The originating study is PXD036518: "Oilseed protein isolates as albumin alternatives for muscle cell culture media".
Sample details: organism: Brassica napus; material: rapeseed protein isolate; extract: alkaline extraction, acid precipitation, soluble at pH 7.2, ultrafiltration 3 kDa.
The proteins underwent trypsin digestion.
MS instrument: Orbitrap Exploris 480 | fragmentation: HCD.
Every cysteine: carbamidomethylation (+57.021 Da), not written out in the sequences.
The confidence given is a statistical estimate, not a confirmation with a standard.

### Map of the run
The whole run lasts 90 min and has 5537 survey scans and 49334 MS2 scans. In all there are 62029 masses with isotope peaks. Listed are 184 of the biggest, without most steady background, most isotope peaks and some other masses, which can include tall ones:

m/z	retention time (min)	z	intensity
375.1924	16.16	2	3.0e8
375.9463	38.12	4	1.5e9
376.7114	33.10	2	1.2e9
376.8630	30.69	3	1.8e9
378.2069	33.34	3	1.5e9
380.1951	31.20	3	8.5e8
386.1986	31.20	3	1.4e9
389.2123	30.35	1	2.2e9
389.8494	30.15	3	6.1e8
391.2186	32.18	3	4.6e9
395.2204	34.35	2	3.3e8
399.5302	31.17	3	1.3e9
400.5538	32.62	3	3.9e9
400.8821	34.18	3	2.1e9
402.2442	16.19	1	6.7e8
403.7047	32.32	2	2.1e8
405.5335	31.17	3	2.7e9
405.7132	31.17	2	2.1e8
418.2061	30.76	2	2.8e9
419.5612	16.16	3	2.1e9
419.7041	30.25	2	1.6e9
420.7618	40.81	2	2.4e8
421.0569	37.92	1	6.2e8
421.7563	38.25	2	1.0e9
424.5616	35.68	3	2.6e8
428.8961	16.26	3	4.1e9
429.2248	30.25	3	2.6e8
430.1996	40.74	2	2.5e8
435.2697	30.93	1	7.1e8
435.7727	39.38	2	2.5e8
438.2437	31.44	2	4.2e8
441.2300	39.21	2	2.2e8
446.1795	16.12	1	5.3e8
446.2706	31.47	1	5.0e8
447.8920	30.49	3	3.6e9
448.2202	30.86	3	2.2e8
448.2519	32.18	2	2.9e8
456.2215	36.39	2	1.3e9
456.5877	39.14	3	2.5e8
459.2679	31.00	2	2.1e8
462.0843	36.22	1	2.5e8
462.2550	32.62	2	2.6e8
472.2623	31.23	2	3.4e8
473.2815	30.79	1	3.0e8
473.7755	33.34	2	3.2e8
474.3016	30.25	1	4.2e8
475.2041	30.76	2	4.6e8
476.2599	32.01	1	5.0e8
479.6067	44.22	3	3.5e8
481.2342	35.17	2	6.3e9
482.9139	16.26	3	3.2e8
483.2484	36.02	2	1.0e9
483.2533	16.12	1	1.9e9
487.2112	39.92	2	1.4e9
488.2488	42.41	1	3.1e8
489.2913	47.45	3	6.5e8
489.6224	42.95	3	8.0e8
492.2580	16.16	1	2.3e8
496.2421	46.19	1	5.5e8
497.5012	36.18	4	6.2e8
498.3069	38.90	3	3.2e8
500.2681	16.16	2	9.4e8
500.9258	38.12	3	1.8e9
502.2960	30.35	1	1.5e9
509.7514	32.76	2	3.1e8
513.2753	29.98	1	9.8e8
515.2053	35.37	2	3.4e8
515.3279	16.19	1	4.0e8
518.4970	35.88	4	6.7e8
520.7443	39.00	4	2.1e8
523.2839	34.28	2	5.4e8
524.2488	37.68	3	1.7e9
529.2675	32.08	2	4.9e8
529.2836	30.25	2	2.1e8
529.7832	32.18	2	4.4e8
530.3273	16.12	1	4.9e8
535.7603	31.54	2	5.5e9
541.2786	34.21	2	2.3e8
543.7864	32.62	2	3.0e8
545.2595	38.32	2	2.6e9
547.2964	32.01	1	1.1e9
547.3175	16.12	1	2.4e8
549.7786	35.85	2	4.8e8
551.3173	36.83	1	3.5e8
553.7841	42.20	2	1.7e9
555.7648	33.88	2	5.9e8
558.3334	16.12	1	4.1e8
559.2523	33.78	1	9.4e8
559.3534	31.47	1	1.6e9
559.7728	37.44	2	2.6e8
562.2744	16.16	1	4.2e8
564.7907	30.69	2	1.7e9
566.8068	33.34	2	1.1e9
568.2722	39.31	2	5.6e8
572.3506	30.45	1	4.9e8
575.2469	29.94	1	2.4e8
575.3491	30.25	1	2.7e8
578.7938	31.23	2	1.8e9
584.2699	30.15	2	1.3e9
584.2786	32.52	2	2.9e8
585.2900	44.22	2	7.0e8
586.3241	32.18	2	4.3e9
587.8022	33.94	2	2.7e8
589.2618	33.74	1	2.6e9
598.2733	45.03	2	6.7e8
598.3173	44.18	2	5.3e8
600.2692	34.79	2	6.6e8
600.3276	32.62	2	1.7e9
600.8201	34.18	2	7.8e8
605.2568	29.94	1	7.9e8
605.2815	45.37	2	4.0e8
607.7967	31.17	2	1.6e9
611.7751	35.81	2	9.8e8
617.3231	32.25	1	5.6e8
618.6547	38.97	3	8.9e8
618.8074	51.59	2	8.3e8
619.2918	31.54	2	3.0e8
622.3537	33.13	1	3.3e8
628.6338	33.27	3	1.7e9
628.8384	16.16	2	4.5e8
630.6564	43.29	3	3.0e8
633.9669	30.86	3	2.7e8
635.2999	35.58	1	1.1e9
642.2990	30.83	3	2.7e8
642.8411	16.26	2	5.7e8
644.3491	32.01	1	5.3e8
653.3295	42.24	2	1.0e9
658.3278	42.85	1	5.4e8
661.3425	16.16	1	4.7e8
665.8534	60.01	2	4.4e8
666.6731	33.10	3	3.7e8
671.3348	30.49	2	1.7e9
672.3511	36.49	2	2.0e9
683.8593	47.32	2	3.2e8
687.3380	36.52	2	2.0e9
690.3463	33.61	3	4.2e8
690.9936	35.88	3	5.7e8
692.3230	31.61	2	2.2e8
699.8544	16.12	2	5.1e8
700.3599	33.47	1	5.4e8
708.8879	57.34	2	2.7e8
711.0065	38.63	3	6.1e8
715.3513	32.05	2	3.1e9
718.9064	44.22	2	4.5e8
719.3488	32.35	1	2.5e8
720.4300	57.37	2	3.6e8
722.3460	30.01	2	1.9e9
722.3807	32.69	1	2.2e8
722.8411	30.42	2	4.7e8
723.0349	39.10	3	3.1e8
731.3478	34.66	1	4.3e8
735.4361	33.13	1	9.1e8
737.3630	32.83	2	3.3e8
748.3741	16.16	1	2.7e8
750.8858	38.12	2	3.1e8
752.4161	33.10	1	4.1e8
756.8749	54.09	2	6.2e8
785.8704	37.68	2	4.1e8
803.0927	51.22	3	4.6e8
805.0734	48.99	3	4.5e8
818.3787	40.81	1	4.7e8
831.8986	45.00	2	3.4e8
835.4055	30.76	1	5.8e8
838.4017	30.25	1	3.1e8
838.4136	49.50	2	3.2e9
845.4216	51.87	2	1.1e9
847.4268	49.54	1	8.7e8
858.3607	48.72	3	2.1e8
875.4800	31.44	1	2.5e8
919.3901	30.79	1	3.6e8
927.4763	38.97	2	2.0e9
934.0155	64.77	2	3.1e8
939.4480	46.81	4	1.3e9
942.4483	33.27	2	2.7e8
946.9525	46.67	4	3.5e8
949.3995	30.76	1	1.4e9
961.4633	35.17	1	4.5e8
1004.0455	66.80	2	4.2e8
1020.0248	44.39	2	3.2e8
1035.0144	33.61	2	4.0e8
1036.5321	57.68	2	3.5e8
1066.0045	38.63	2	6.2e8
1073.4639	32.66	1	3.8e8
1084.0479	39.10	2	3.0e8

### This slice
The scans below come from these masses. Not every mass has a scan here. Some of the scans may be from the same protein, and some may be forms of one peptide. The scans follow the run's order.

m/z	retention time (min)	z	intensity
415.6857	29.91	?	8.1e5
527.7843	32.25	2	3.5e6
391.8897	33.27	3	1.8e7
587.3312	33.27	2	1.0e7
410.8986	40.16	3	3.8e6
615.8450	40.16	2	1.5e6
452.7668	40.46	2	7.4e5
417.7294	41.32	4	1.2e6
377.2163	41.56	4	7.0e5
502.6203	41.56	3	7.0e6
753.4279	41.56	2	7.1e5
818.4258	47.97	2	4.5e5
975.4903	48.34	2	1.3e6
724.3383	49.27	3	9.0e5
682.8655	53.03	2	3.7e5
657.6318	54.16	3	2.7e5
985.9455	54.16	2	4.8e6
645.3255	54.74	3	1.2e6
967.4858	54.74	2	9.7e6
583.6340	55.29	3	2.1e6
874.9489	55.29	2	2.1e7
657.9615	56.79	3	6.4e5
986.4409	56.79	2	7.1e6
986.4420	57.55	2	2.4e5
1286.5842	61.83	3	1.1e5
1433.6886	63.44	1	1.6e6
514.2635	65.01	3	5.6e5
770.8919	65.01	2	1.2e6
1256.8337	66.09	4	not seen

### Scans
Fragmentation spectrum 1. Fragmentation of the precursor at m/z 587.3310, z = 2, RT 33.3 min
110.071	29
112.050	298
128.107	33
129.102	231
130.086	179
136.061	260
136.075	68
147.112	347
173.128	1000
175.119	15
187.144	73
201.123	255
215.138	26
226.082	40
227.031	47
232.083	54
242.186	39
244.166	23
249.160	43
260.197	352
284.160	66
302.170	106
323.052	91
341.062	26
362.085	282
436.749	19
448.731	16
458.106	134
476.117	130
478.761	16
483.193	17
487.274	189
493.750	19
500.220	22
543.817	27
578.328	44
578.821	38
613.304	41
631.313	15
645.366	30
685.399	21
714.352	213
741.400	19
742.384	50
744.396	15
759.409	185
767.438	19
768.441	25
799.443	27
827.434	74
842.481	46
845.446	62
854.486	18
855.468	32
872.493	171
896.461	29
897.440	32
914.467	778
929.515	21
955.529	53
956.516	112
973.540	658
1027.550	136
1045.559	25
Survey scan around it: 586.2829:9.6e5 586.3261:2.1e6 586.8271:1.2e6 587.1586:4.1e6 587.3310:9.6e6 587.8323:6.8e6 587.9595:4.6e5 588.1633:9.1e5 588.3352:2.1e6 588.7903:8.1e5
Likeliest peptide: SITINRNDLK, 0.99
Fragment annotation:
a2 173.128
b8 914.467
y8 973.540
y2 260.197
y1 147.112
b2 201.123
y1-H2O 129.102
y8(2+) 487.274
y6 759.409
y1-NH3 130.086
y7 872.493
b9 1027.550
y8-NH3 956.516
b3 302.170
IT-CO internal 187.144
b3-H2O 284.160
y8-H2O 955.529
y6-NH3 742.384
p-H2O(2+) 578.328
y2-H2O 242.186
p-NH3(2+) 578.821
y7-NH3 855.468
b8-NH3 897.440
y5 645.366
b8-H2O 896.461
b7 799.443
y9(2+) 543.817
IT internal 215.138
NRND internal 500.220
b6 685.399
y6-H2O 741.400
y7(2+) 436.749
y7-H2O 854.486
b8-H2O(2+) 448.731
y8-NH3(2+) 478.761

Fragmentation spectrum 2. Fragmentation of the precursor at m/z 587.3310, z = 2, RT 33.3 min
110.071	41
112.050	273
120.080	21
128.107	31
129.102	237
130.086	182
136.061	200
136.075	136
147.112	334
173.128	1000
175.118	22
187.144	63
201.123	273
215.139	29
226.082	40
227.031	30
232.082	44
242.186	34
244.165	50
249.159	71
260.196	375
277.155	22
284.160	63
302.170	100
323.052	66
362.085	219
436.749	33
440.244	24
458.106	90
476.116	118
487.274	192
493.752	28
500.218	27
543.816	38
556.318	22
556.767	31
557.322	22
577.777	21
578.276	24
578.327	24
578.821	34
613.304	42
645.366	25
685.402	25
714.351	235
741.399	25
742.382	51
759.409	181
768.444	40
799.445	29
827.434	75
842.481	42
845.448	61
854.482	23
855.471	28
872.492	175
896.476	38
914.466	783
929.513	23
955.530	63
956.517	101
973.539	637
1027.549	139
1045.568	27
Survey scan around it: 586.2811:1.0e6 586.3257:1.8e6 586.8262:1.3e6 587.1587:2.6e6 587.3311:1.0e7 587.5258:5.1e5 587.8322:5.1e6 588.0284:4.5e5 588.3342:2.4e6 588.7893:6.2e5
The same precursor as scan 1 and at about the same time. The peaks in common include scan 1's y2, y5, y6, y7, y7(2+), y8, y8(2+) and y9(2+).
Likeliest peptide: SITINRNDLK, 0.99
Fragment annotation:
a2 173.128
b8 914.466
y8 973.539
y2 260.196
y1 147.112
b2 201.123
y1-H2O 129.102
y8(2+) 487.274
y1-NH3 130.086
y6 759.409
y7 872.492
b9 1027.549
y8-NH3 956.517
b3 302.170
y8-H2O 955.530
IT-CO internal 187.144
b3-H2O 284.160
y6-NH3 742.382
y9(2+) 543.816
p-NH3(2+) 578.821
y2-H2O 242.186
y7(2+) 436.749
IT internal 215.139
b7 799.445
y7-NH3 855.471
NRND internal 500.218
b6 685.402
y5 645.366
y6-H2O 741.399
p-H2O(2+) 578.327
y7-H2O 854.482

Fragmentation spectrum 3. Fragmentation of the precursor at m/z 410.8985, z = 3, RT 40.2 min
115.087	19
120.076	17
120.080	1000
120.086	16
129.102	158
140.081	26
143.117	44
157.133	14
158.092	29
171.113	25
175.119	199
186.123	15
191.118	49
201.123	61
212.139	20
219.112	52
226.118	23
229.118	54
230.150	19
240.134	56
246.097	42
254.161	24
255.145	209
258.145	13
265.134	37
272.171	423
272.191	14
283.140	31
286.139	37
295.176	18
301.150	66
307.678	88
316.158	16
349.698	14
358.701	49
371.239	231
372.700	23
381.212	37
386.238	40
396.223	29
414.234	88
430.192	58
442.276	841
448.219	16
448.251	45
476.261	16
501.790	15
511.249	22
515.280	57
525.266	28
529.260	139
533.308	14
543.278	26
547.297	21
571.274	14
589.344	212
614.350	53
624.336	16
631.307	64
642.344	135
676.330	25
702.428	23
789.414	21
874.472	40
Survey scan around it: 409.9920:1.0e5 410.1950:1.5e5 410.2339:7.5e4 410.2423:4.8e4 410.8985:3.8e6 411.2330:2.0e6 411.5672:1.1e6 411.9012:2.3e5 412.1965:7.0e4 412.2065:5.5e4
Likeliest peptide: VEKGDIFAVPR, 0.99
Fragment annotation:
F immonium 120.080
y4 442.276
y2 272.171
y3 371.239
y5 589.344
y2-NH3 255.145
y1 175.119
b5 529.260
b6 642.344
b4 414.234
KGD internal 301.150
a2 201.123
EKGD internal 430.192
EK-H2O internal 240.134
b2 229.118
a6 614.350
FA internal 219.112
FA-CO internal 191.118
AV-CO internal 143.117
a4 386.238
y8 874.472
b5(2+) 265.134
GDI internal 286.139
b4-H2O 396.223
y1-NH3 158.092
AV internal 171.113
y2-H2O 254.161
y6 702.428
b5-H2O 511.249
b7 789.414
EK-CO internal 230.150
y5(2+) 295.176
b6-H2O 624.336
y9(2+) 501.790
y3(2+) 186.123
EK internal 258.145

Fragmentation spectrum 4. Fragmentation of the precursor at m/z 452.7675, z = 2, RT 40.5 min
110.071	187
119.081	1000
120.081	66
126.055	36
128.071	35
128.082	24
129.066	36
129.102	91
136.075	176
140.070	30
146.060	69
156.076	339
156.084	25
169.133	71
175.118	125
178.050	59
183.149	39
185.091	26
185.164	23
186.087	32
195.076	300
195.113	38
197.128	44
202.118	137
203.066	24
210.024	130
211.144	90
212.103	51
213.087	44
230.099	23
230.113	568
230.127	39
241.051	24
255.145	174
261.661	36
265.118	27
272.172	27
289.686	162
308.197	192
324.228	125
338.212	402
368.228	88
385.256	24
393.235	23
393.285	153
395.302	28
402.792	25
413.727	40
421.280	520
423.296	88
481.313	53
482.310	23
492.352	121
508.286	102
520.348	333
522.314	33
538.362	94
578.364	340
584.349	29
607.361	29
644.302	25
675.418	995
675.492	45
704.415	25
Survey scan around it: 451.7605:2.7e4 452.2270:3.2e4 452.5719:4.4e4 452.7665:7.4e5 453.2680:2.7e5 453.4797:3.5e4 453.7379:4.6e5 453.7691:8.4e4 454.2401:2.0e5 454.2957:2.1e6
Likeliest peptide: TQPPLIVH, 0.99
Fragment annotation:
y6 675.418
b2 230.113
PPLI internal 421.280
y6(2+) 338.212
y5 578.364
y1 156.076
PPLIV internal 520.348
PPL internal 308.197
H immonium 110.071
y2 255.145
y5(2+) 289.686
a2 202.118
PLI internal 324.228
PL internal 211.144
PLIV internal 423.296
y3 368.228
y4 481.313
b2-H2O 212.103
b2-NH3 213.087
PL-CO internal 183.149
PP internal 195.113

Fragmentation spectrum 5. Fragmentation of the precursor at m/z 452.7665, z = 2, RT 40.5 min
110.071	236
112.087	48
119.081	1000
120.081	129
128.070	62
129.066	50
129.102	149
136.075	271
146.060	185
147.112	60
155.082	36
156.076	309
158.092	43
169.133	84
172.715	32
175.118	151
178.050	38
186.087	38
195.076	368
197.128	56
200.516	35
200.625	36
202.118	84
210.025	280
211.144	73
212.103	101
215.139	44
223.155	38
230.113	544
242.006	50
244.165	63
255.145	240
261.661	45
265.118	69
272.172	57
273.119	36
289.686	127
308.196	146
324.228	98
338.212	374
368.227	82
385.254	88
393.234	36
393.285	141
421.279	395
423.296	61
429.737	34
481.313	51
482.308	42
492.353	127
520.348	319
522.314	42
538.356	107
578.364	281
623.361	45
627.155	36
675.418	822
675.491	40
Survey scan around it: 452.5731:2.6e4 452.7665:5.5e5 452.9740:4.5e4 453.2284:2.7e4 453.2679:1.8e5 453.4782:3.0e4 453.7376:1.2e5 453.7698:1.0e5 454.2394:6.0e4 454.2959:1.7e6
The same precursor as scan 4 and at about the same time. Recurring here: that scan's y1, y2, y3, y4, y5, y5(2+), y6 and y6(2+).
Likeliest peptide: TQPPLIVH, 0.99
Fragment annotation:
y6 675.418
b2 230.113
PPLI internal 421.279
y6(2+) 338.212
PPLIV internal 520.348
y1 156.076
y5 578.364
y2 255.145
H immonium 110.071
PPL internal 308.196
y5(2+) 289.686
b2-H2O 212.103
PLI internal 324.228
a2 202.118
y3 368.227
PLIV internal 423.296
y4 481.313

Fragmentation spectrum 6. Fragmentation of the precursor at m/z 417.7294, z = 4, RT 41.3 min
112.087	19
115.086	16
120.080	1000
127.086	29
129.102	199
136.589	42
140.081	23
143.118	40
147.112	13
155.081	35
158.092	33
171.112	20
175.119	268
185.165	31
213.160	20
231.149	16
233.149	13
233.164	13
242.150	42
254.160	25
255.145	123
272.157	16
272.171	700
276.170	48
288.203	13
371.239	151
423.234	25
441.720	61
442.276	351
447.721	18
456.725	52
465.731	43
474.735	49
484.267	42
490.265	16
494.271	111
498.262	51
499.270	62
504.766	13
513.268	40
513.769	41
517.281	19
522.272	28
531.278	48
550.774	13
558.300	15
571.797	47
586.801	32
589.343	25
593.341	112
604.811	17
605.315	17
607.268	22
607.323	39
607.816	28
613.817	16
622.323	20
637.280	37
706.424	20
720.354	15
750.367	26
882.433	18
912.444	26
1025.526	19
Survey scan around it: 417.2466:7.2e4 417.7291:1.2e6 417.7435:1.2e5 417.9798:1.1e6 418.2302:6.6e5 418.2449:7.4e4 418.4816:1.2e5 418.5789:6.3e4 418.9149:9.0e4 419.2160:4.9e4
Against scan 3, the neutral mass is about 437.21 Da heavier. The peaks in common include that scan's y1, y2, y3, y4 and y5.
Likeliest peptide: FKVEK(+162.05)GDIFAVPR, 0.80
Fragment annotation:
F immonium 120.080
y2 272.171
y4 442.276
y1 175.119
y3 371.239
y2-NH3 255.145
b7-H2O(2+) 474.735
b8-H2O(2+) 531.278
b2 276.170
y2(2+) 136.589
AV-CO internal 143.118
y1-NH3 158.092
y2-H2O 254.160
y5 589.343
AV internal 171.112
R-NH3 immonium 112.087
b9-H2O(2+) 13C 605.315
b9-H2O(2+) 604.811
b9(2+) 613.817

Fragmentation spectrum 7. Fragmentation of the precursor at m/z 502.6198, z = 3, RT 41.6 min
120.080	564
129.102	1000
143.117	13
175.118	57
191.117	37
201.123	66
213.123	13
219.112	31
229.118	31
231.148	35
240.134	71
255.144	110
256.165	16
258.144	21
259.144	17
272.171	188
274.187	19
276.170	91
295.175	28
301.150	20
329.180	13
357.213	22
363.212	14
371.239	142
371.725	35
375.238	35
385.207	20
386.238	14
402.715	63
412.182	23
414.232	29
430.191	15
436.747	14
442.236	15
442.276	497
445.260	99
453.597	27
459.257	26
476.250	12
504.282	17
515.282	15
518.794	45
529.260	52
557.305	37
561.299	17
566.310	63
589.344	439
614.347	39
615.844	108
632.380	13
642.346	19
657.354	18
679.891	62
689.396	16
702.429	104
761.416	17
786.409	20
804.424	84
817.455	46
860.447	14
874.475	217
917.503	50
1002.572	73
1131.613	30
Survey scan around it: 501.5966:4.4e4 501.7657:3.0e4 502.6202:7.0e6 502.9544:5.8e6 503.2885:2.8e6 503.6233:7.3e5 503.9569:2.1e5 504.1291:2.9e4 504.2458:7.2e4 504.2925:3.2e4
Against scan 3, the neutral mass is about 275.16 Da heavier. Shared peaks include scan 3's y1, y2, y3, y4, y5, y5(2+), y6 and y8. Moved by the same mass, divided by the ion's charge: scan 3's b2 to 504.282 (b4 here), b4 to 689.396 (b6 here), b5 to 804.424 (b7 here), b5(2+) to 402.715 (b7(2+) here), b6 to 917.503 (b8 here).
Likeliest peptide: FKVEKGDIFAVPR, 0.99
Fragment annotation:
F immonium 120.080
y4 442.276
y5 589.344
y8 874.475
y2 272.171
y3 371.239
y2-NH3 255.144
y11(2+) 615.844
y6 702.429
b2 276.170
b7 804.424
y9 1002.572
EK-H2O internal 240.134
VE-CO internal 201.123
b7(2+) 402.715
y10(2+) 566.310
y12(2+) 679.891
y1 175.118
b8 917.503
y7 817.455
y10-H2O(2+) 557.305
FA-CO internal 191.117
b3 375.238
VE internal 229.118
FA internal 219.112
y10 1131.613
VEKG internal 414.232
y5(2+) 295.175
y12(3+) 453.597
b8(2+) 459.257
KVE internal 357.213
EK internal 258.144
b7-H2O 786.409
KGD internal 301.150
b4 504.282
b2-NH3 259.144
b6 689.396
EKGD internal 430.191
b5 632.380

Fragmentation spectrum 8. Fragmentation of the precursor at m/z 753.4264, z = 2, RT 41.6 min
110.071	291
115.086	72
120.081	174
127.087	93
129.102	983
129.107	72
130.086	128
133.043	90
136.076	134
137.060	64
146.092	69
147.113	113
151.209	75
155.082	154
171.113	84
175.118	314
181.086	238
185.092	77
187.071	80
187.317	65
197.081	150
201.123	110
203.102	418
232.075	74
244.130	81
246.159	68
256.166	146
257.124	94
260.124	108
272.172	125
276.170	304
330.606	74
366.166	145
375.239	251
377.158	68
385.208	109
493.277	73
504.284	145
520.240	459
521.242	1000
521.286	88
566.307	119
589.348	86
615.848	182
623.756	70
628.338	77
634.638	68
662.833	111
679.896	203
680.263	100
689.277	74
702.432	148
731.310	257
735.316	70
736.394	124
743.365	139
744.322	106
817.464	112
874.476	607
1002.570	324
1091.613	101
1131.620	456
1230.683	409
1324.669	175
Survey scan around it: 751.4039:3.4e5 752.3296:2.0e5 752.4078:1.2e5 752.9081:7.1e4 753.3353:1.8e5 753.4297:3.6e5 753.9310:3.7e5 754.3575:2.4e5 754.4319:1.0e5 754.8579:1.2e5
Same neutral mass as scan 7, at another charge and at about the same time. Recurring here: scan 7's y6, y7, y8, y9, y10, y10(2+), y11(2+) and y12(2+).
Likeliest peptide: FKVEKGDIFAVPR, 0.99
Fragment annotation:
y8 874.476
y10 1131.620
y11 1230.683
y9 1002.570
y1 175.118
b2 276.170
b3 375.239
y12(2+) 679.896
y11(2+) 615.848
F immonium 120.081
y6 702.432
b4 504.284
y2 272.172
y10(2+) 566.307
y7 817.464
y5 589.348
y9-NH3(2+) 493.277

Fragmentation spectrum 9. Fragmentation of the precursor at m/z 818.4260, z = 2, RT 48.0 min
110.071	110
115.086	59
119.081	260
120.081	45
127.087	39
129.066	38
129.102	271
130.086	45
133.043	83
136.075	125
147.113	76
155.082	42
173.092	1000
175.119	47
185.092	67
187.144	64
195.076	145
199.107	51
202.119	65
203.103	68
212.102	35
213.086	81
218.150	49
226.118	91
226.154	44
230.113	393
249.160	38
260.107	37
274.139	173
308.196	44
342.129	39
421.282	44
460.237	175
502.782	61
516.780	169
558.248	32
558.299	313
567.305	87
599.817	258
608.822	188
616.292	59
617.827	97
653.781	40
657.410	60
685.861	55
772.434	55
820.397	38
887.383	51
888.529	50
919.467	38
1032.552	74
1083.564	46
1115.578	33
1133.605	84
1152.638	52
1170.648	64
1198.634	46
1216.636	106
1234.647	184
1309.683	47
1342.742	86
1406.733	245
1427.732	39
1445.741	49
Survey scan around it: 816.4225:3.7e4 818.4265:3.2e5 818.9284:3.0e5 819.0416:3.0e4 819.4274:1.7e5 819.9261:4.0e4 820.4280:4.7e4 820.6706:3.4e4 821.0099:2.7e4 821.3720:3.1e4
Against scan 4, the neutral mass is about 731.32 Da heavier. Recurring here: scan 4's b2. Shifted by that mass: scan 4's y5 to 1309.683 (y12 here), y6 to 1406.733 (y13 here).
Likeliest peptide: TQPPLIVHDM(+15.99)LTTPG, 0.80
Fragment annotation:
y2 173.092
b2 230.113
y13 1406.733
y3 274.139
H immonium 110.071
y13-CH4SO 1342.742
b2-NH3 213.086
a2 202.119
PPLIVH internal 657.410
b13-H2O 1445.741
y12 1309.683
PPLI internal 421.282
PPL internal 308.196
y2-H2O 155.082
b2-H2O 212.102

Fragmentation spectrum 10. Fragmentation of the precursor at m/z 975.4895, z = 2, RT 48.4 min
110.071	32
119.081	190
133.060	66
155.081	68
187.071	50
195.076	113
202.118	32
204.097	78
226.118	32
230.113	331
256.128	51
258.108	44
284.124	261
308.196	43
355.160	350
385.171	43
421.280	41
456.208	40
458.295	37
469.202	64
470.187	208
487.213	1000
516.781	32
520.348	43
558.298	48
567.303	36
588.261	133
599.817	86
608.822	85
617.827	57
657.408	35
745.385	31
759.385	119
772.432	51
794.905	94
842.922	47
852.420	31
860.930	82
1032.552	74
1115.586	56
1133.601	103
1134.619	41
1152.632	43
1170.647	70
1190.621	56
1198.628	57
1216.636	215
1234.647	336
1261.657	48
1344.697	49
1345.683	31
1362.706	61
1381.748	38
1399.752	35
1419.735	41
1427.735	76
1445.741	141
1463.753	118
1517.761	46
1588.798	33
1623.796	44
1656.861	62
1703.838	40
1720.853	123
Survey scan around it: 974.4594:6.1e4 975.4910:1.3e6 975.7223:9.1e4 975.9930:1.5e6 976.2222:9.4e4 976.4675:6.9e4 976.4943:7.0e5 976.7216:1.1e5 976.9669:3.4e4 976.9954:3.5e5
Relative to scan 4, this peptide measures about 1045.44 Da heavier. The peaks in common include that scan's b2. Shifted by that mass, divided by the ion's charge: that scan's y5 to 1623.796 (y15 here), y6 to 1720.853 (y16 here), y6(2+) to 860.930 (y16(2+) here).
Likeliest peptide: TQPPLIVHDM(+15.99)LTTPGEAN, 0.85
Fragment annotation:
y5 487.213
PGEA internal 355.160
b2 230.113
PGE internal 284.124
y5-NH3 470.187
b13-H2O 1445.741
y6 588.261
y16 1720.853
b13 1463.753
y16(2+) 860.930
y2 204.097
PG internal 155.081
y1 133.060
y5-H2O 469.202
y16-CH4SO 1656.861
b12 1362.706
TPG internal 256.128
y2-NH3 187.071
b12-H2O 1344.697
b11 1261.657
GEA internal 258.108
y15 1623.796
PPL internal 308.196
TPGE internal 385.171
PPLIV internal 520.348
PPLI internal 421.280
y16-NH3 1703.838
PPLIVH internal 657.408
b13-CH4SO 1399.752
QP internal 226.118
H immonium 110.071
a2 202.118
y16-NH3(2+) 852.420
b12-NH3 1345.683

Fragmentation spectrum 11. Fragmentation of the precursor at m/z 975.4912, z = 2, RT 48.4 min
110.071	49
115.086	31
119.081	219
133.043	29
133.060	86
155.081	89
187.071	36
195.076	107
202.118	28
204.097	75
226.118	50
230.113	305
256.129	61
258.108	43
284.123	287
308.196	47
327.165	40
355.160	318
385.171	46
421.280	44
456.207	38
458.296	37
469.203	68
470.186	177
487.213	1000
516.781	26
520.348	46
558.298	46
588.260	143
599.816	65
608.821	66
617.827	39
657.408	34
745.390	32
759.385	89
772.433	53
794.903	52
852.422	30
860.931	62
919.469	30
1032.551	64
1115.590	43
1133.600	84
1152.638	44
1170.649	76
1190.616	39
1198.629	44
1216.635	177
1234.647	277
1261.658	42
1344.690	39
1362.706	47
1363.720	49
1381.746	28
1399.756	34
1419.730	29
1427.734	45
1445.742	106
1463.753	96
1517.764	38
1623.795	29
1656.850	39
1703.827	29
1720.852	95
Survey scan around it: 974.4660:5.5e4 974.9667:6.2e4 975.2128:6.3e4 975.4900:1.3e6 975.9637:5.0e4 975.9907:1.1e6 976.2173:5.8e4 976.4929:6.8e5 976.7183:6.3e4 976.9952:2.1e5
Same precursor as scan 10 and at about the same time. Recurring here: that scan's b13, y1, y2, y5, y6, y15, y16 and y16(2+).
Likeliest peptide: TQPPLIVHDM(+15.99)LTTPGEAN, 0.80
Fragment annotation:
y5 487.213
PGEA internal 355.160
b2 230.113
PGE internal 284.123
y5-NH3 470.186
y6 588.260
b13-H2O 1445.742
b13 1463.753
y16 1720.852
PG internal 155.081
y1 133.060
y2 204.097
y5-H2O 469.203
y16(2+) 860.931
TPG internal 256.129
QP internal 226.118
b12 13C 1363.720
H immonium 110.071
PPL internal 308.196
b12 1362.706
PPLIV internal 520.348
TPGE internal 385.171
PPLI internal 421.280
GEA internal 258.108
b11 1261.658
b3 327.165
y16-CH4SO 1656.850
b12-H2O 1344.690
y2-NH3 187.071
PPLIVH internal 657.408
b13-CH4SO 1399.756
y16-NH3(2+) 852.422
y15 1623.795
y16-NH3 1703.827
a2 202.118

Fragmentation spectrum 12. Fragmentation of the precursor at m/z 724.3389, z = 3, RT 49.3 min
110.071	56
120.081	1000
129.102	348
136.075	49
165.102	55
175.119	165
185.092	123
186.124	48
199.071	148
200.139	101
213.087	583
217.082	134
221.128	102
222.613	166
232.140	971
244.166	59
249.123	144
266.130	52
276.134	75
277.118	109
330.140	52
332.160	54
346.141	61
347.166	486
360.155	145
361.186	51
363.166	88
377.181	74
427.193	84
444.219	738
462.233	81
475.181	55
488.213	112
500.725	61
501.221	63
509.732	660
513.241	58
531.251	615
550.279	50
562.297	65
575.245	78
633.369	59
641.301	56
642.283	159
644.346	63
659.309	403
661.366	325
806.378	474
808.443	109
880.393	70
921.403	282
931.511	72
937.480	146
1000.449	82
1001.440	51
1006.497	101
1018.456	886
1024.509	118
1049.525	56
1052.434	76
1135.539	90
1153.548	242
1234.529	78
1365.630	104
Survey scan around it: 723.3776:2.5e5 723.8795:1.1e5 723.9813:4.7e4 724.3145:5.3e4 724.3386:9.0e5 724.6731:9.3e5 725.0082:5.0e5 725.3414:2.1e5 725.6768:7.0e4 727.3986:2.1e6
Likeliest peptide: AKTFNVFESEPDFQSPN(+0.98)GR, 0.98
Fragment annotation:
F immonium 120.081
y2 232.140
y9 1018.456
y4 444.219
y9(2+) 509.732
y5 531.251
PD internal 213.087
y3 347.166
y7 806.378
y6 659.309
b6 661.366
y8 921.403
b10 1153.548
y4(2+) 222.613
y1 175.119
y6-NH3 642.283
ES-H2O internal 199.071
b8 937.480
PDF internal 360.155
TF internal 249.123
ES internal 217.082
SP internal 185.092
b9 1024.509
PDFQ internal 488.213
FE internal 277.118
b12 1365.630
TF-CO internal 221.128
b9-H2O 1006.497
b2 200.139
b10-H2O 1135.539
TFN internal 363.166
y4-NH3 427.193
y9-H2O 1000.449
TFNV internal 462.233
y11 1234.529
PDFQS internal 575.245
FQ internal 276.134
b5 562.297
y9-NH3(2+) 501.221
y9-H2O(2+) 500.725
a6 633.369
y5-H2O 513.241
y6-H2O 641.301
y5(2+) 266.130
y3-NH3 330.140
FNV internal 361.186

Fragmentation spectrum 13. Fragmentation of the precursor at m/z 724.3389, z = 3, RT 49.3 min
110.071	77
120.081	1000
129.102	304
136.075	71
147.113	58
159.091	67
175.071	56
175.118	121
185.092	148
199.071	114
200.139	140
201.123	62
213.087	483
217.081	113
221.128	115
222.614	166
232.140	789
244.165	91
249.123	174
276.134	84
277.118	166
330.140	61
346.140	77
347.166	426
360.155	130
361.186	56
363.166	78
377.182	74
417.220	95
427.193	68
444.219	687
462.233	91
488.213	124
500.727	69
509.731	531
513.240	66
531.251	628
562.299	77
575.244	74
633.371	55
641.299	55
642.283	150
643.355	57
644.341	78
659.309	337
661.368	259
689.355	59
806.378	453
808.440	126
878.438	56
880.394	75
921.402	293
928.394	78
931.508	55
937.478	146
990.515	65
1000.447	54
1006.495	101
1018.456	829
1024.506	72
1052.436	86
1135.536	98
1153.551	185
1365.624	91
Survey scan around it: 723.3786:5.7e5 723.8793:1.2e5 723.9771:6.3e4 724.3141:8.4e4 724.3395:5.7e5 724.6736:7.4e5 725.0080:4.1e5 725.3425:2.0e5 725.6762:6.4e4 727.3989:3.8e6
The same precursor as scan 12 and at about the same time. Recurring here: that scan's y4, y4(2+), y5, y6, y7, y8, y9 and y9(2+).
Likeliest peptide: AKTFNVFESEPDFQSPN(+0.98)GR, 0.98
Fragment annotation:
F immonium 120.081
y9 1018.456
y2 232.140
y4 444.219
y5 531.251
y9(2+) 509.731
PD internal 213.087
y7 806.378
y3 347.166
y6 659.309
y8 921.402
b6 661.368
b10 1153.551
TF internal 249.123
y4(2+) 222.614
FE internal 277.118
y6-NH3 642.283
SP internal 185.092
b8 937.478
b2 200.139
PDF internal 360.155
b7 808.440
PDFQ internal 488.213
y1 175.118
TF-CO internal 221.128
ES-H2O internal 199.071
ES internal 217.081
b9-H2O 1006.495
b10-H2O 1135.536
TFNV internal 462.233
b12 1365.624
FQ internal 276.134
b6-NH3 644.341
TFN internal 363.166
b5 562.299
PDFQS internal 575.244
b9 1024.506
y9-H2O(2+) 500.727
y4-NH3 427.193
y5-H2O 513.240
y3-NH3 330.140
b6-H2O 643.355
FNV internal 361.186
y6-H2O 641.299
a6 633.371
y9-H2O 1000.447

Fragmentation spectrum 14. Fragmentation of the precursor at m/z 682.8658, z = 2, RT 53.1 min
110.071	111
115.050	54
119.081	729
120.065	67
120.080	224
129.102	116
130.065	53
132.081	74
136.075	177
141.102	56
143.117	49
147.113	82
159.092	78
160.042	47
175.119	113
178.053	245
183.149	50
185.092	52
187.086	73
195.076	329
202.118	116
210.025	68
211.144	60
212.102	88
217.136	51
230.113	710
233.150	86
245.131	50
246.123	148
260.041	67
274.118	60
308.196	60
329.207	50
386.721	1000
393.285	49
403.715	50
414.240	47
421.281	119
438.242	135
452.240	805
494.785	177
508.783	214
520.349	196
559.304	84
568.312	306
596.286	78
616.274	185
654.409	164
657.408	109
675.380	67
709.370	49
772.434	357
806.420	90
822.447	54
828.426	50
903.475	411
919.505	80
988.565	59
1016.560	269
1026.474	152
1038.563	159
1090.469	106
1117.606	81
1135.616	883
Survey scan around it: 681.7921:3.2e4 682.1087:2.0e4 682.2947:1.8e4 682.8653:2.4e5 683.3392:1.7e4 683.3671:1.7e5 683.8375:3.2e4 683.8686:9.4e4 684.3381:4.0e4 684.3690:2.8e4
Compared with scan 4, the neutral mass is about 460.20 Da heavier. The peaks in common include that scan's b2. Shifted by that mass, divided by the ion's charge: scan 4's y1 to 616.274 (y5 here), y3 to 828.426 (y7 here), y5 to 1038.563 (y9 here), y6 to 1135.616 (y10 here), y6(2+) to 568.312 (y10(2+) here).
Likeliest peptide: TQPPLIVHDMLT, 0.99
Fragment annotation:
y10 1135.616
b2 230.113
y10(2+) 568.312
PPLIV internal 520.349
y5 616.274
y9 1038.563
PPLI internal 421.281
a2 202.118
H immonium 110.071
PPLIVH internal 657.408
b2-H2O 212.102
y2 233.150
y10-H2O(2+) 559.304
y10-H2O 1117.606
y1 120.065
PLIVHD internal 675.380
PPL internal 308.196
y7 828.426

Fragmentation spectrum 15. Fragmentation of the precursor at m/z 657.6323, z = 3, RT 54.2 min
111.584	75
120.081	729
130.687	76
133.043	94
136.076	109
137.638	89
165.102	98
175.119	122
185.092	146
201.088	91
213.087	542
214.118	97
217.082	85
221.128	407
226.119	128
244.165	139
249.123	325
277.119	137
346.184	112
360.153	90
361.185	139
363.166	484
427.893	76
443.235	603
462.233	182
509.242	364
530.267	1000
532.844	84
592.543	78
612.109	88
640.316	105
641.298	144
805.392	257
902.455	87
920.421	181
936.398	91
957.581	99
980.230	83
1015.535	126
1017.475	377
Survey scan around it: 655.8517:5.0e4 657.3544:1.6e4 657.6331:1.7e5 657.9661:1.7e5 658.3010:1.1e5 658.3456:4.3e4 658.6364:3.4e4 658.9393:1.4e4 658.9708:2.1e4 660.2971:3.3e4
Likeliest peptide: TFNVFESEPDFQSPNGR, 0.99
Fragment annotation:
y5 530.267
F immonium 120.081
y4 443.235
PD internal 213.087
b3 363.166
a2 221.128
y9 1017.475
y9(2+) 509.242
b2 249.123
y7 805.392
b4 462.233
y8 920.421
SP internal 185.092
y6-NH3 641.298
FNV internal 361.185
FE internal 277.119
y1 175.119
y3 346.184
y6-H2O 640.316
NV internal 214.118
PDF internal 360.153
ES internal 217.082

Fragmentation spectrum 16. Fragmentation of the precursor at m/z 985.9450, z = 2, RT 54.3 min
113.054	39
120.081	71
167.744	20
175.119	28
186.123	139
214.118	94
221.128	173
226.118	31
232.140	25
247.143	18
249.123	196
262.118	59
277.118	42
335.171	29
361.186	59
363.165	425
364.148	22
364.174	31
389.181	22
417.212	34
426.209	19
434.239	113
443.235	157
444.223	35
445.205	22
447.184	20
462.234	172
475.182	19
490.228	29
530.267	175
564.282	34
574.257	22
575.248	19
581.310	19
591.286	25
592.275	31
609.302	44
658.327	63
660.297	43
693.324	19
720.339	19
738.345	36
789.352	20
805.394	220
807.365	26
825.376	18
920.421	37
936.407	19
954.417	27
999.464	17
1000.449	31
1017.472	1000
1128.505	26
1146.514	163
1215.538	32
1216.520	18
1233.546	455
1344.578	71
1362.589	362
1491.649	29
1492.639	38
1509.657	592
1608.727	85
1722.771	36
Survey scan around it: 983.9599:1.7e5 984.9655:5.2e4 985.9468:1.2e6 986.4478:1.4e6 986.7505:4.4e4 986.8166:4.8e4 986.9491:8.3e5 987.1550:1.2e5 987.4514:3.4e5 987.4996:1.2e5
The same neutral mass as scan 15, at another charge and at about the same time. Shared peaks include that scan's b3, b4, y1, y4, y5, y7, y8 and y9.
Likeliest peptide: TFNVFESEPDFQSPNGR, 0.99
Fragment annotation:
y9 1017.472
y13 1509.657
y11 1233.546
b3 363.165
y12 1362.589
y7 805.394
b2 249.123
y5 530.267
a2 221.128
b4 462.234
y10 1146.514
y4 443.235
NV-CO internal 186.123
a4 434.239
NV internal 214.118
y14 1608.727
F immonium 120.081
y12-H2O 1344.578
y6 658.327
FNV internal 361.186
FN internal 262.118
b5 609.302
FE internal 277.118
y13-NH3 1492.639
y8 920.421
b6 738.345
y15 1722.771
b4-H2O 444.223
y11-H2O 1215.538
y9-NH3 1000.449
b5-NH3 592.275
y13-H2O 1491.649
a3 335.171
NVFE internal 490.228
y1 175.119
b8 954.417
y10-H2O 1128.505
b7-H2O 807.365
y2 232.140
b5-H2O 591.286
FES internal 364.148
b4-NH3 445.205
b6-H2O 720.339
y4-NH3 426.209
PDFQS internal 575.248
b8-H2O 936.407
a5 581.310
b7 825.376
y11-NH3 1216.520
VF internal 247.143
y9-H2O 999.464

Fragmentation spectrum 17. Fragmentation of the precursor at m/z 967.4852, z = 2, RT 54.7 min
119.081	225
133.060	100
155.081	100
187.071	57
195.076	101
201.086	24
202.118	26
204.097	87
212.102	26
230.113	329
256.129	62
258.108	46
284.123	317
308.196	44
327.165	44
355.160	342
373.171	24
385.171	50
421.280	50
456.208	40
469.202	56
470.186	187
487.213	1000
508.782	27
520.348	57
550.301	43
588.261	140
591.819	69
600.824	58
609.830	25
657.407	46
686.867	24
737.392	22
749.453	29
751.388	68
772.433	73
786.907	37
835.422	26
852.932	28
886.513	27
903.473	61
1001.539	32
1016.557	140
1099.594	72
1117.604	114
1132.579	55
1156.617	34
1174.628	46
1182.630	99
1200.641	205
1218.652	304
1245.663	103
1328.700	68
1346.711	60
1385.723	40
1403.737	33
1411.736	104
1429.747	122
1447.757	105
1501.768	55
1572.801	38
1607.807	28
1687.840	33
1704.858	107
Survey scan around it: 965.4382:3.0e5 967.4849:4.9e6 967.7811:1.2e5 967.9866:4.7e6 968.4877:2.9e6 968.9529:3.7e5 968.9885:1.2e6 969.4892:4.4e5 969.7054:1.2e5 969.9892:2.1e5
Relative to scan 10, this peptide measures about 16.01 Da lighter. Shared peaks include that scan's b2, y1, y2, y5 and y6. Moved by the same mass: scan 10's b11 to 1245.663, b12 to 1346.711, b13 to 1447.757, y15 to 1607.807, y16 to 1704.858.
Likeliest peptide: TQPPLIVHDMLTTPGEAN, 0.99
Fragment annotation:
y5 487.213
PGEA internal 355.160
b2 230.113
PGE internal 284.123
y5-NH3 470.186
y6 588.261
b13-H2O 1429.747
y16 1704.858
b13 1447.757
b11 1245.663
y1 133.060
PG internal 155.081
y2 204.097
b12-H2O 1328.700
TPG internal 256.129
b12 1346.711
y2-NH3 187.071
PPLIV internal 520.348
y5-H2O 469.202
b10 1132.579
PPLI internal 421.280
TPGE internal 385.171
GEA internal 258.108
PPLIVH internal 657.407
b3 327.165
PPL internal 308.196
y16-NH3 1687.840
b9 1001.539
b7 749.453
y15 1607.807
y16(2+) 852.932
b8 886.513
b2-H2O 212.102
a2 202.118
EA internal 201.086

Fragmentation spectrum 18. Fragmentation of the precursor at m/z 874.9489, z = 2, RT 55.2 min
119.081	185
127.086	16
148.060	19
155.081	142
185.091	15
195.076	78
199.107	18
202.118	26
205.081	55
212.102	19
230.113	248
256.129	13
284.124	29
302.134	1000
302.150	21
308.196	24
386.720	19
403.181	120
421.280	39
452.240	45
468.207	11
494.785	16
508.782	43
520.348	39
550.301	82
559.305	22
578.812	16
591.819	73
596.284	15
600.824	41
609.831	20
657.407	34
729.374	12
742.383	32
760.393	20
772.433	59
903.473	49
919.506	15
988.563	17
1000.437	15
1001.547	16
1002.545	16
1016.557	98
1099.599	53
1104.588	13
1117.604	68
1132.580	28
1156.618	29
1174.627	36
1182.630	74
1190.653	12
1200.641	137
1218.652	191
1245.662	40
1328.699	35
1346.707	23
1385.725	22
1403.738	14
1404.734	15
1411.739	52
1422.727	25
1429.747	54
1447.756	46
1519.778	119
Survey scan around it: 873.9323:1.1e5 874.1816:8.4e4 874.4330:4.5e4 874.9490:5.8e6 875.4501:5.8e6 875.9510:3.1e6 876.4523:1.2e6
Compared with scan 17, the neutral mass is about 185.07 Da lighter. Recurring here: scan 17's b2, b9, b10, b11, b12 and b13. Shifted by that mass, divided by the ion's charge: scan 17's y5 to 302.134 (y3 here), y6 to 403.181 (y4 here), y15 to 1422.727 (y13 here), y16 to 1519.778 (y14 here), y16(2+) to 760.393 (y14(2+) here).
Likeliest peptide: TQPPLIVHDMLTTPGE, 0.99
Fragment annotation:
y3 302.134
b2 230.113
PG internal 155.081
y4 403.181
y14 1519.778
y2 205.081
b13-H2O 1429.747
b13 1447.756
b11 1245.662
PPLI internal 421.280
PPLIV internal 520.348
b12-H2O 1328.699
PPLIVH internal 657.407
y3-H2O 284.124
b10 1132.580
a2 202.118
y13 1422.727
PPL internal 308.196
b12 1346.707
y14(2+) 760.393
y1 148.060
b2-H2O 212.102
TP internal 199.107
b9 13C 1002.545
PG-CO internal 127.086
b9 1001.547
y9 1000.437
TPG internal 256.129
a10 1104.588

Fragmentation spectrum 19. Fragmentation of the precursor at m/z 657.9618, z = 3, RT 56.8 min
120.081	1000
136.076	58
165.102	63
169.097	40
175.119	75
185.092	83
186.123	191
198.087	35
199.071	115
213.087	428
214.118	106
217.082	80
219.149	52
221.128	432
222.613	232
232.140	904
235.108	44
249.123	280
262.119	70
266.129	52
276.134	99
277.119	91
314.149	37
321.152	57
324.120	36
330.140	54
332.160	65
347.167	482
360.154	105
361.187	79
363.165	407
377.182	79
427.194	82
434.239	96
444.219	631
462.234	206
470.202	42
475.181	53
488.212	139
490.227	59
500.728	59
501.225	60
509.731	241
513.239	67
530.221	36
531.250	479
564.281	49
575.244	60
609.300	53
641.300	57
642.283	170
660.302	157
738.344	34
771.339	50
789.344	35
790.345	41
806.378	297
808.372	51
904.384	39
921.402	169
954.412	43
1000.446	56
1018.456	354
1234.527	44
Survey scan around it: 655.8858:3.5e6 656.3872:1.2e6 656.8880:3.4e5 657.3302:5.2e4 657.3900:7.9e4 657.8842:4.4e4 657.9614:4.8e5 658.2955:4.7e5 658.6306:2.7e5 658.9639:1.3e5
Relative to scan 16, this peptide measures about 0.99 Da heavier. Recurring here: scan 16's b2, b3, b4, b5, b6, b8, y1 and y2. Shifted by that mass: that scan's y4 to 444.219, y5 to 531.250, y7 to 806.378, y8 to 921.402, y9 to 1018.456.
Likeliest peptide: TFNVFESEPDFQSPN(+0.98)GR, 0.99
Fragment annotation:
F immonium 120.081
y2 232.140
y4 444.219
y3 347.167
y5 531.250
a2 221.128
PD internal 213.087
b3 363.165
y9 1018.456
y7 806.378
b2 249.123
y9(2+) 509.731
y4(2+) 222.613
b4 462.234
NV-CO internal 186.123
y6-NH3 642.283
y8 921.402
PDFQ internal 488.212
ES-H2O internal 199.071
NV internal 214.118
PDF internal 360.154
FQ internal 276.134
a4 434.239
FE internal 277.119
SP internal 185.092
y4-NH3 427.194
ES internal 217.082
FNV internal 361.187
y1 175.119
FN internal 262.119
y5-H2O 513.239
y9-H2O(2+) 13C 501.225
PDFQS internal 575.244
y9-H2O(2+) 500.728
NVFE internal 490.227
y6-H2O 641.300
y6-H2O(2+) 321.152
y9-H2O 1000.446
y3-NH3 330.140
b5 609.300
y5(2+) 266.129
y11 1234.527
b8 954.412
y8-NH3 904.384
y7-NH3 789.344
b6 738.344

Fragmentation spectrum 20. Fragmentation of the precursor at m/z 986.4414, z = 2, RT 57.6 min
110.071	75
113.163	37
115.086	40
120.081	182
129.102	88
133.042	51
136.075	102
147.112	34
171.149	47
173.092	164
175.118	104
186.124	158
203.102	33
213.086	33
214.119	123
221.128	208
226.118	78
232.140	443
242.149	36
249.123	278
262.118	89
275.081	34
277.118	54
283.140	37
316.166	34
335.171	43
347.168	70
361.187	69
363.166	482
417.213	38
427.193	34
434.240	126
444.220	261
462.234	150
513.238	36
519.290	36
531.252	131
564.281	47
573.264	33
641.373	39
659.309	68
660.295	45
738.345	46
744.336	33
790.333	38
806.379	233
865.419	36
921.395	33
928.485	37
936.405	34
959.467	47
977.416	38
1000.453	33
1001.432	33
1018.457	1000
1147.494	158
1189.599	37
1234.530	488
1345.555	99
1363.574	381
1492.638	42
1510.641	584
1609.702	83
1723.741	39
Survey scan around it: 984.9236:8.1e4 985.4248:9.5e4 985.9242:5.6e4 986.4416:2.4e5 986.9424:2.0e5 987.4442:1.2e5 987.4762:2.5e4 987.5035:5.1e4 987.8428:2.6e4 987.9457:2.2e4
Same neutral mass as scan 19, in a different charge state. The peaks in common include scan 19's y1, y2, y3, y4, y5, y7, y9 and y11.
Likeliest peptide: TFNVFESEPDFQSPN(+0.98)GR, 0.99
Fragment annotation:
y9 1018.457
y13 1510.641
y11 1234.530
b3 363.166
y2 232.140
y12 1363.574
b2 249.123
y4 444.220
y7 806.379
a2 221.128
F immonium 120.081
NV-CO internal 186.124
y10 1147.494
b4 462.234
y5 531.252
a4 434.240
NV internal 214.119
y1 175.118
y12-H2O 1345.555
FN internal 262.118
y14 1609.702
y3 347.168
FNV internal 361.187
y6 659.309
FE internal 277.118
b6 738.345
a3 335.171
y13-H2O 1492.638
y15 1723.741
y5-H2O 513.238
y4-NH3 427.193
b8-H2O 936.405
PD internal 213.086
y9-H2O 1000.453
y9-NH3 1001.432

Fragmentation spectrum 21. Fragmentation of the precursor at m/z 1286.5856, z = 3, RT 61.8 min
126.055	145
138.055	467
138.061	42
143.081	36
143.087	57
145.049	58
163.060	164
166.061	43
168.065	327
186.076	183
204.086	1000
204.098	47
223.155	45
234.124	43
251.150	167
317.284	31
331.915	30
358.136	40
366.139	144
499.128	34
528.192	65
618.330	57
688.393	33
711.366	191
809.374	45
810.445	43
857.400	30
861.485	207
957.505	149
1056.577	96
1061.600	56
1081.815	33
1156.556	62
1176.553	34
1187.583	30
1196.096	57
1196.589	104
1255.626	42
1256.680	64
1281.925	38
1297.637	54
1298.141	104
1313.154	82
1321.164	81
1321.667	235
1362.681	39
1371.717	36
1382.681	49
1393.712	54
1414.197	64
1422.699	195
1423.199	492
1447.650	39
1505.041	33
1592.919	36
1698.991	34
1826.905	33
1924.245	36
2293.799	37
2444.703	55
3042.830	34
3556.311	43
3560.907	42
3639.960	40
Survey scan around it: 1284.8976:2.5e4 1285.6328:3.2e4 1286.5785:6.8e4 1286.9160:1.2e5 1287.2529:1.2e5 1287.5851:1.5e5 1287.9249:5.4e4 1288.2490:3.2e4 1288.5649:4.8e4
Likeliest peptide: LHPMAQMSFLN(+1216.42)DSLVFVGFTTSAK, 0.90
Fragment annotation:
HexNAc oxonium 204.086
Y1(2+) 13C 1423.199
HexNAc fragment oxonium 138.055
HexNAc-2H2O oxonium 168.065
Y0(2+) 13C 1321.667
Y1(2+) 1422.699
y7 711.366
HexNAc-H2O oxonium 186.076
b2 251.150
y9 957.505
HexHexNAc oxonium 366.139
y22(2+) 13C 1196.589
y10 1056.577
Y0(2+) 1321.164
Hex2HexNAc oxonium 528.192
y12 1256.680
b10 1156.556
y22(2+) 1196.096
a2 223.155
b7 809.374
y8 810.445
y23-H2O(2+) 1255.626
y13 1371.717
y22-NH3(2+) 1187.583

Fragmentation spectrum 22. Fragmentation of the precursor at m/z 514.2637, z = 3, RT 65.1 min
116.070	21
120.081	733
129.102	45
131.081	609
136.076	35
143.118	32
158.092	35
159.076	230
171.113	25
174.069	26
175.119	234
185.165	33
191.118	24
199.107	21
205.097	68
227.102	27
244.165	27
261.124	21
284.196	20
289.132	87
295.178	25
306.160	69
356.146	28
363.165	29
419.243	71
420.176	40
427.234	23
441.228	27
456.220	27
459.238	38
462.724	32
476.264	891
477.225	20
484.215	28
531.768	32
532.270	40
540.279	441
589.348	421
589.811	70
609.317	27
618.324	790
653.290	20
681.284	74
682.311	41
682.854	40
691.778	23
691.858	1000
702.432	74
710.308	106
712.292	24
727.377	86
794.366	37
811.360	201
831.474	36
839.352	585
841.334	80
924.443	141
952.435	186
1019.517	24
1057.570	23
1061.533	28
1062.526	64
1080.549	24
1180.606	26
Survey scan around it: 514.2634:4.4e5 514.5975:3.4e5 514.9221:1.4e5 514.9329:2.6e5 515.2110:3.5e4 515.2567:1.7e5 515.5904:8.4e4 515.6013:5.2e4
Likeliest peptide: SAFGVPEEIIGLMR and a sodium ion in place of a proton (+21.982 Da), position not fixed by the fragments, 0.90
Fragment annotation:
y12(2+) 691.858
y4 476.264
y11(2+) 618.324
F immonium 120.081
a2 131.081
b8 839.352
y9(2+) 540.279
y5 589.348
y1 175.119
b2 159.076
a8 811.360
b9 952.435
a9 924.443
b7 710.308
y2-NH3 289.132
y13(2+) 727.377
y6 702.432
y3 419.243
y10(2+) 589.811
y2 306.160
FG internal 205.097
y9-NH3 1062.526
a7 682.311
y12-H2O(2+) 682.854
y9-NH3(2+) 13C 532.270
y4-NH3 459.238
y7 831.474
y1-NH3 158.092
IG-CO internal 143.118
y9-NH3(2+) 531.768
b4 363.165
y9-H2O 1061.533
y11-H2O(2+) 609.317
IG internal 171.113
y5(2+) 295.178
IIG internal 284.196

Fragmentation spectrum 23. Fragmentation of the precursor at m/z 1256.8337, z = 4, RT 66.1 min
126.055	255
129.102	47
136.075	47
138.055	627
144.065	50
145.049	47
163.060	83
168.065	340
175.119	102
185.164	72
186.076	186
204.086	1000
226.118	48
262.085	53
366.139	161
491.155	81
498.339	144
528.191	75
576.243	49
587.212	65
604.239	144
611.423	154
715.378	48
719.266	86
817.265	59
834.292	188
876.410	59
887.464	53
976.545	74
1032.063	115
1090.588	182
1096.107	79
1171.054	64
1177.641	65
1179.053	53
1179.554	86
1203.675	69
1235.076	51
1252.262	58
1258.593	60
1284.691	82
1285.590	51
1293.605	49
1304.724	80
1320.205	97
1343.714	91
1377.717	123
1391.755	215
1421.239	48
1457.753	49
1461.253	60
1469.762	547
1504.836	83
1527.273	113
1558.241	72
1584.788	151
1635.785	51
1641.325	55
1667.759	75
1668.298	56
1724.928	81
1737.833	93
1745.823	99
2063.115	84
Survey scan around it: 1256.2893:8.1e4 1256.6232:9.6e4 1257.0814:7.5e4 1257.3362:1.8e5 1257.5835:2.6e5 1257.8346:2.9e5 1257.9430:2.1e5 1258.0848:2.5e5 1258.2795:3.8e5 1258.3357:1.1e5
Likeliest peptide: no peptide assigned

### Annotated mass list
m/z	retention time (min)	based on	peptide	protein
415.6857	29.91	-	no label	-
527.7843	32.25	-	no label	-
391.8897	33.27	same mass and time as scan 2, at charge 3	SITINRNDLK	hypothetical protein (A0A078HF78)
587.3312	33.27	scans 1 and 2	SITINRNDLK	hypothetical protein (A0A078HF78)
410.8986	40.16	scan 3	VEKGDIFAVPR	hypothetical protein (A0A078HF78)
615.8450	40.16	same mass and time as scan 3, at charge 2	VEKGDIFAVPR	hypothetical protein (A0A078HF78)
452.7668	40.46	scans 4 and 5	TQPPLIVH	hypothetical protein (A0A078HF78)
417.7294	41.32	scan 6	FKVEK(+162.05)GDIFAVPR (uncertain)	hypothetical protein (A0A078HF78), if the peptide is right
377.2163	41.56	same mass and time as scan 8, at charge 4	FKVEKGDIFAVPR	hypothetical protein (A0A078HF78)
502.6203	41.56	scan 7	FKVEKGDIFAVPR	hypothetical protein (A0A078HF78)
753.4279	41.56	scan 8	FKVEKGDIFAVPR	hypothetical protein (A0A078HF78)
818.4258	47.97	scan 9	TQPPLIVHDM(+15.99)LTTPG (uncertain)	hypothetical protein (A0A078HF78), if the peptide is right
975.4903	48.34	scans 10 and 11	TQPPLIVHDM(+15.99)LTTPGEAN	hypothetical protein (A0A078HF78)
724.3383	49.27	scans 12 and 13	AKTFNVFESEPDFQSPN(+0.98)GR	hypothetical protein (A0A078HF78)
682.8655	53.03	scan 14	TQPPLIVHDMLT	hypothetical protein (A0A078HF78)
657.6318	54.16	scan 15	TFNVFESEPDFQSPNGR	hypothetical protein (A0A078HF78)
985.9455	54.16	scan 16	TFNVFESEPDFQSPNGR	hypothetical protein (A0A078HF78)
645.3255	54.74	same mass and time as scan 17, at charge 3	TQPPLIVHDMLTTPGEAN	hypothetical protein (A0A078HF78)
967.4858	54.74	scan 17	TQPPLIVHDMLTTPGEAN	hypothetical protein (A0A078HF78)
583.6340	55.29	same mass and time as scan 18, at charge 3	TQPPLIVHDMLTTPGE	hypothetical protein (A0A078HF78)
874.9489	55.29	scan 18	TQPPLIVHDMLTTPGE	hypothetical protein (A0A078HF78)
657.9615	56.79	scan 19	TFNVFESEPDFQSPN(+0.98)GR	hypothetical protein (A0A078HF78)
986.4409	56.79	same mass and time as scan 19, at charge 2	TFNVFESEPDFQSPN(+0.98)GR	hypothetical protein (A0A078HF78)
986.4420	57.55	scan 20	TFNVFESEPDFQSPN(+0.98)GR	hypothetical protein (A0A078HF78)
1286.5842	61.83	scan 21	LHPMAQMSFLN(+1216.42)DSLVFVGFTTSAK	hypothetical protein (A0A078HF78)
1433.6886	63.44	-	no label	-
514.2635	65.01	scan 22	SAFGVPEEIIGLMR with a sodium ion in place of a proton (+21.982 Da) (unlocalised)	hypothetical protein (A0A078HF78)
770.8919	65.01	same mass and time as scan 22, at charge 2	SAFGVPEEIIGLMR with a sodium ion in place of a proton (+21.982 Da); the site is not settled	hypothetical protein (A0A078HF78)
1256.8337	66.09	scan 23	no label	-

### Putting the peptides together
- Scans 1, 2, 3, 4, 5, 7, 8, 10, 12, 13, 14, 15, 16, 17, 18, 19, 20, 21 and 22: 11 peptides of hypothetical protein (BnaC03g61870D, A0A078HF78). These scans cover residues 202-215, 218-235, 281-309 and 369-405 of its 577 residues. Scans 6, 9 and 11 may belong here too.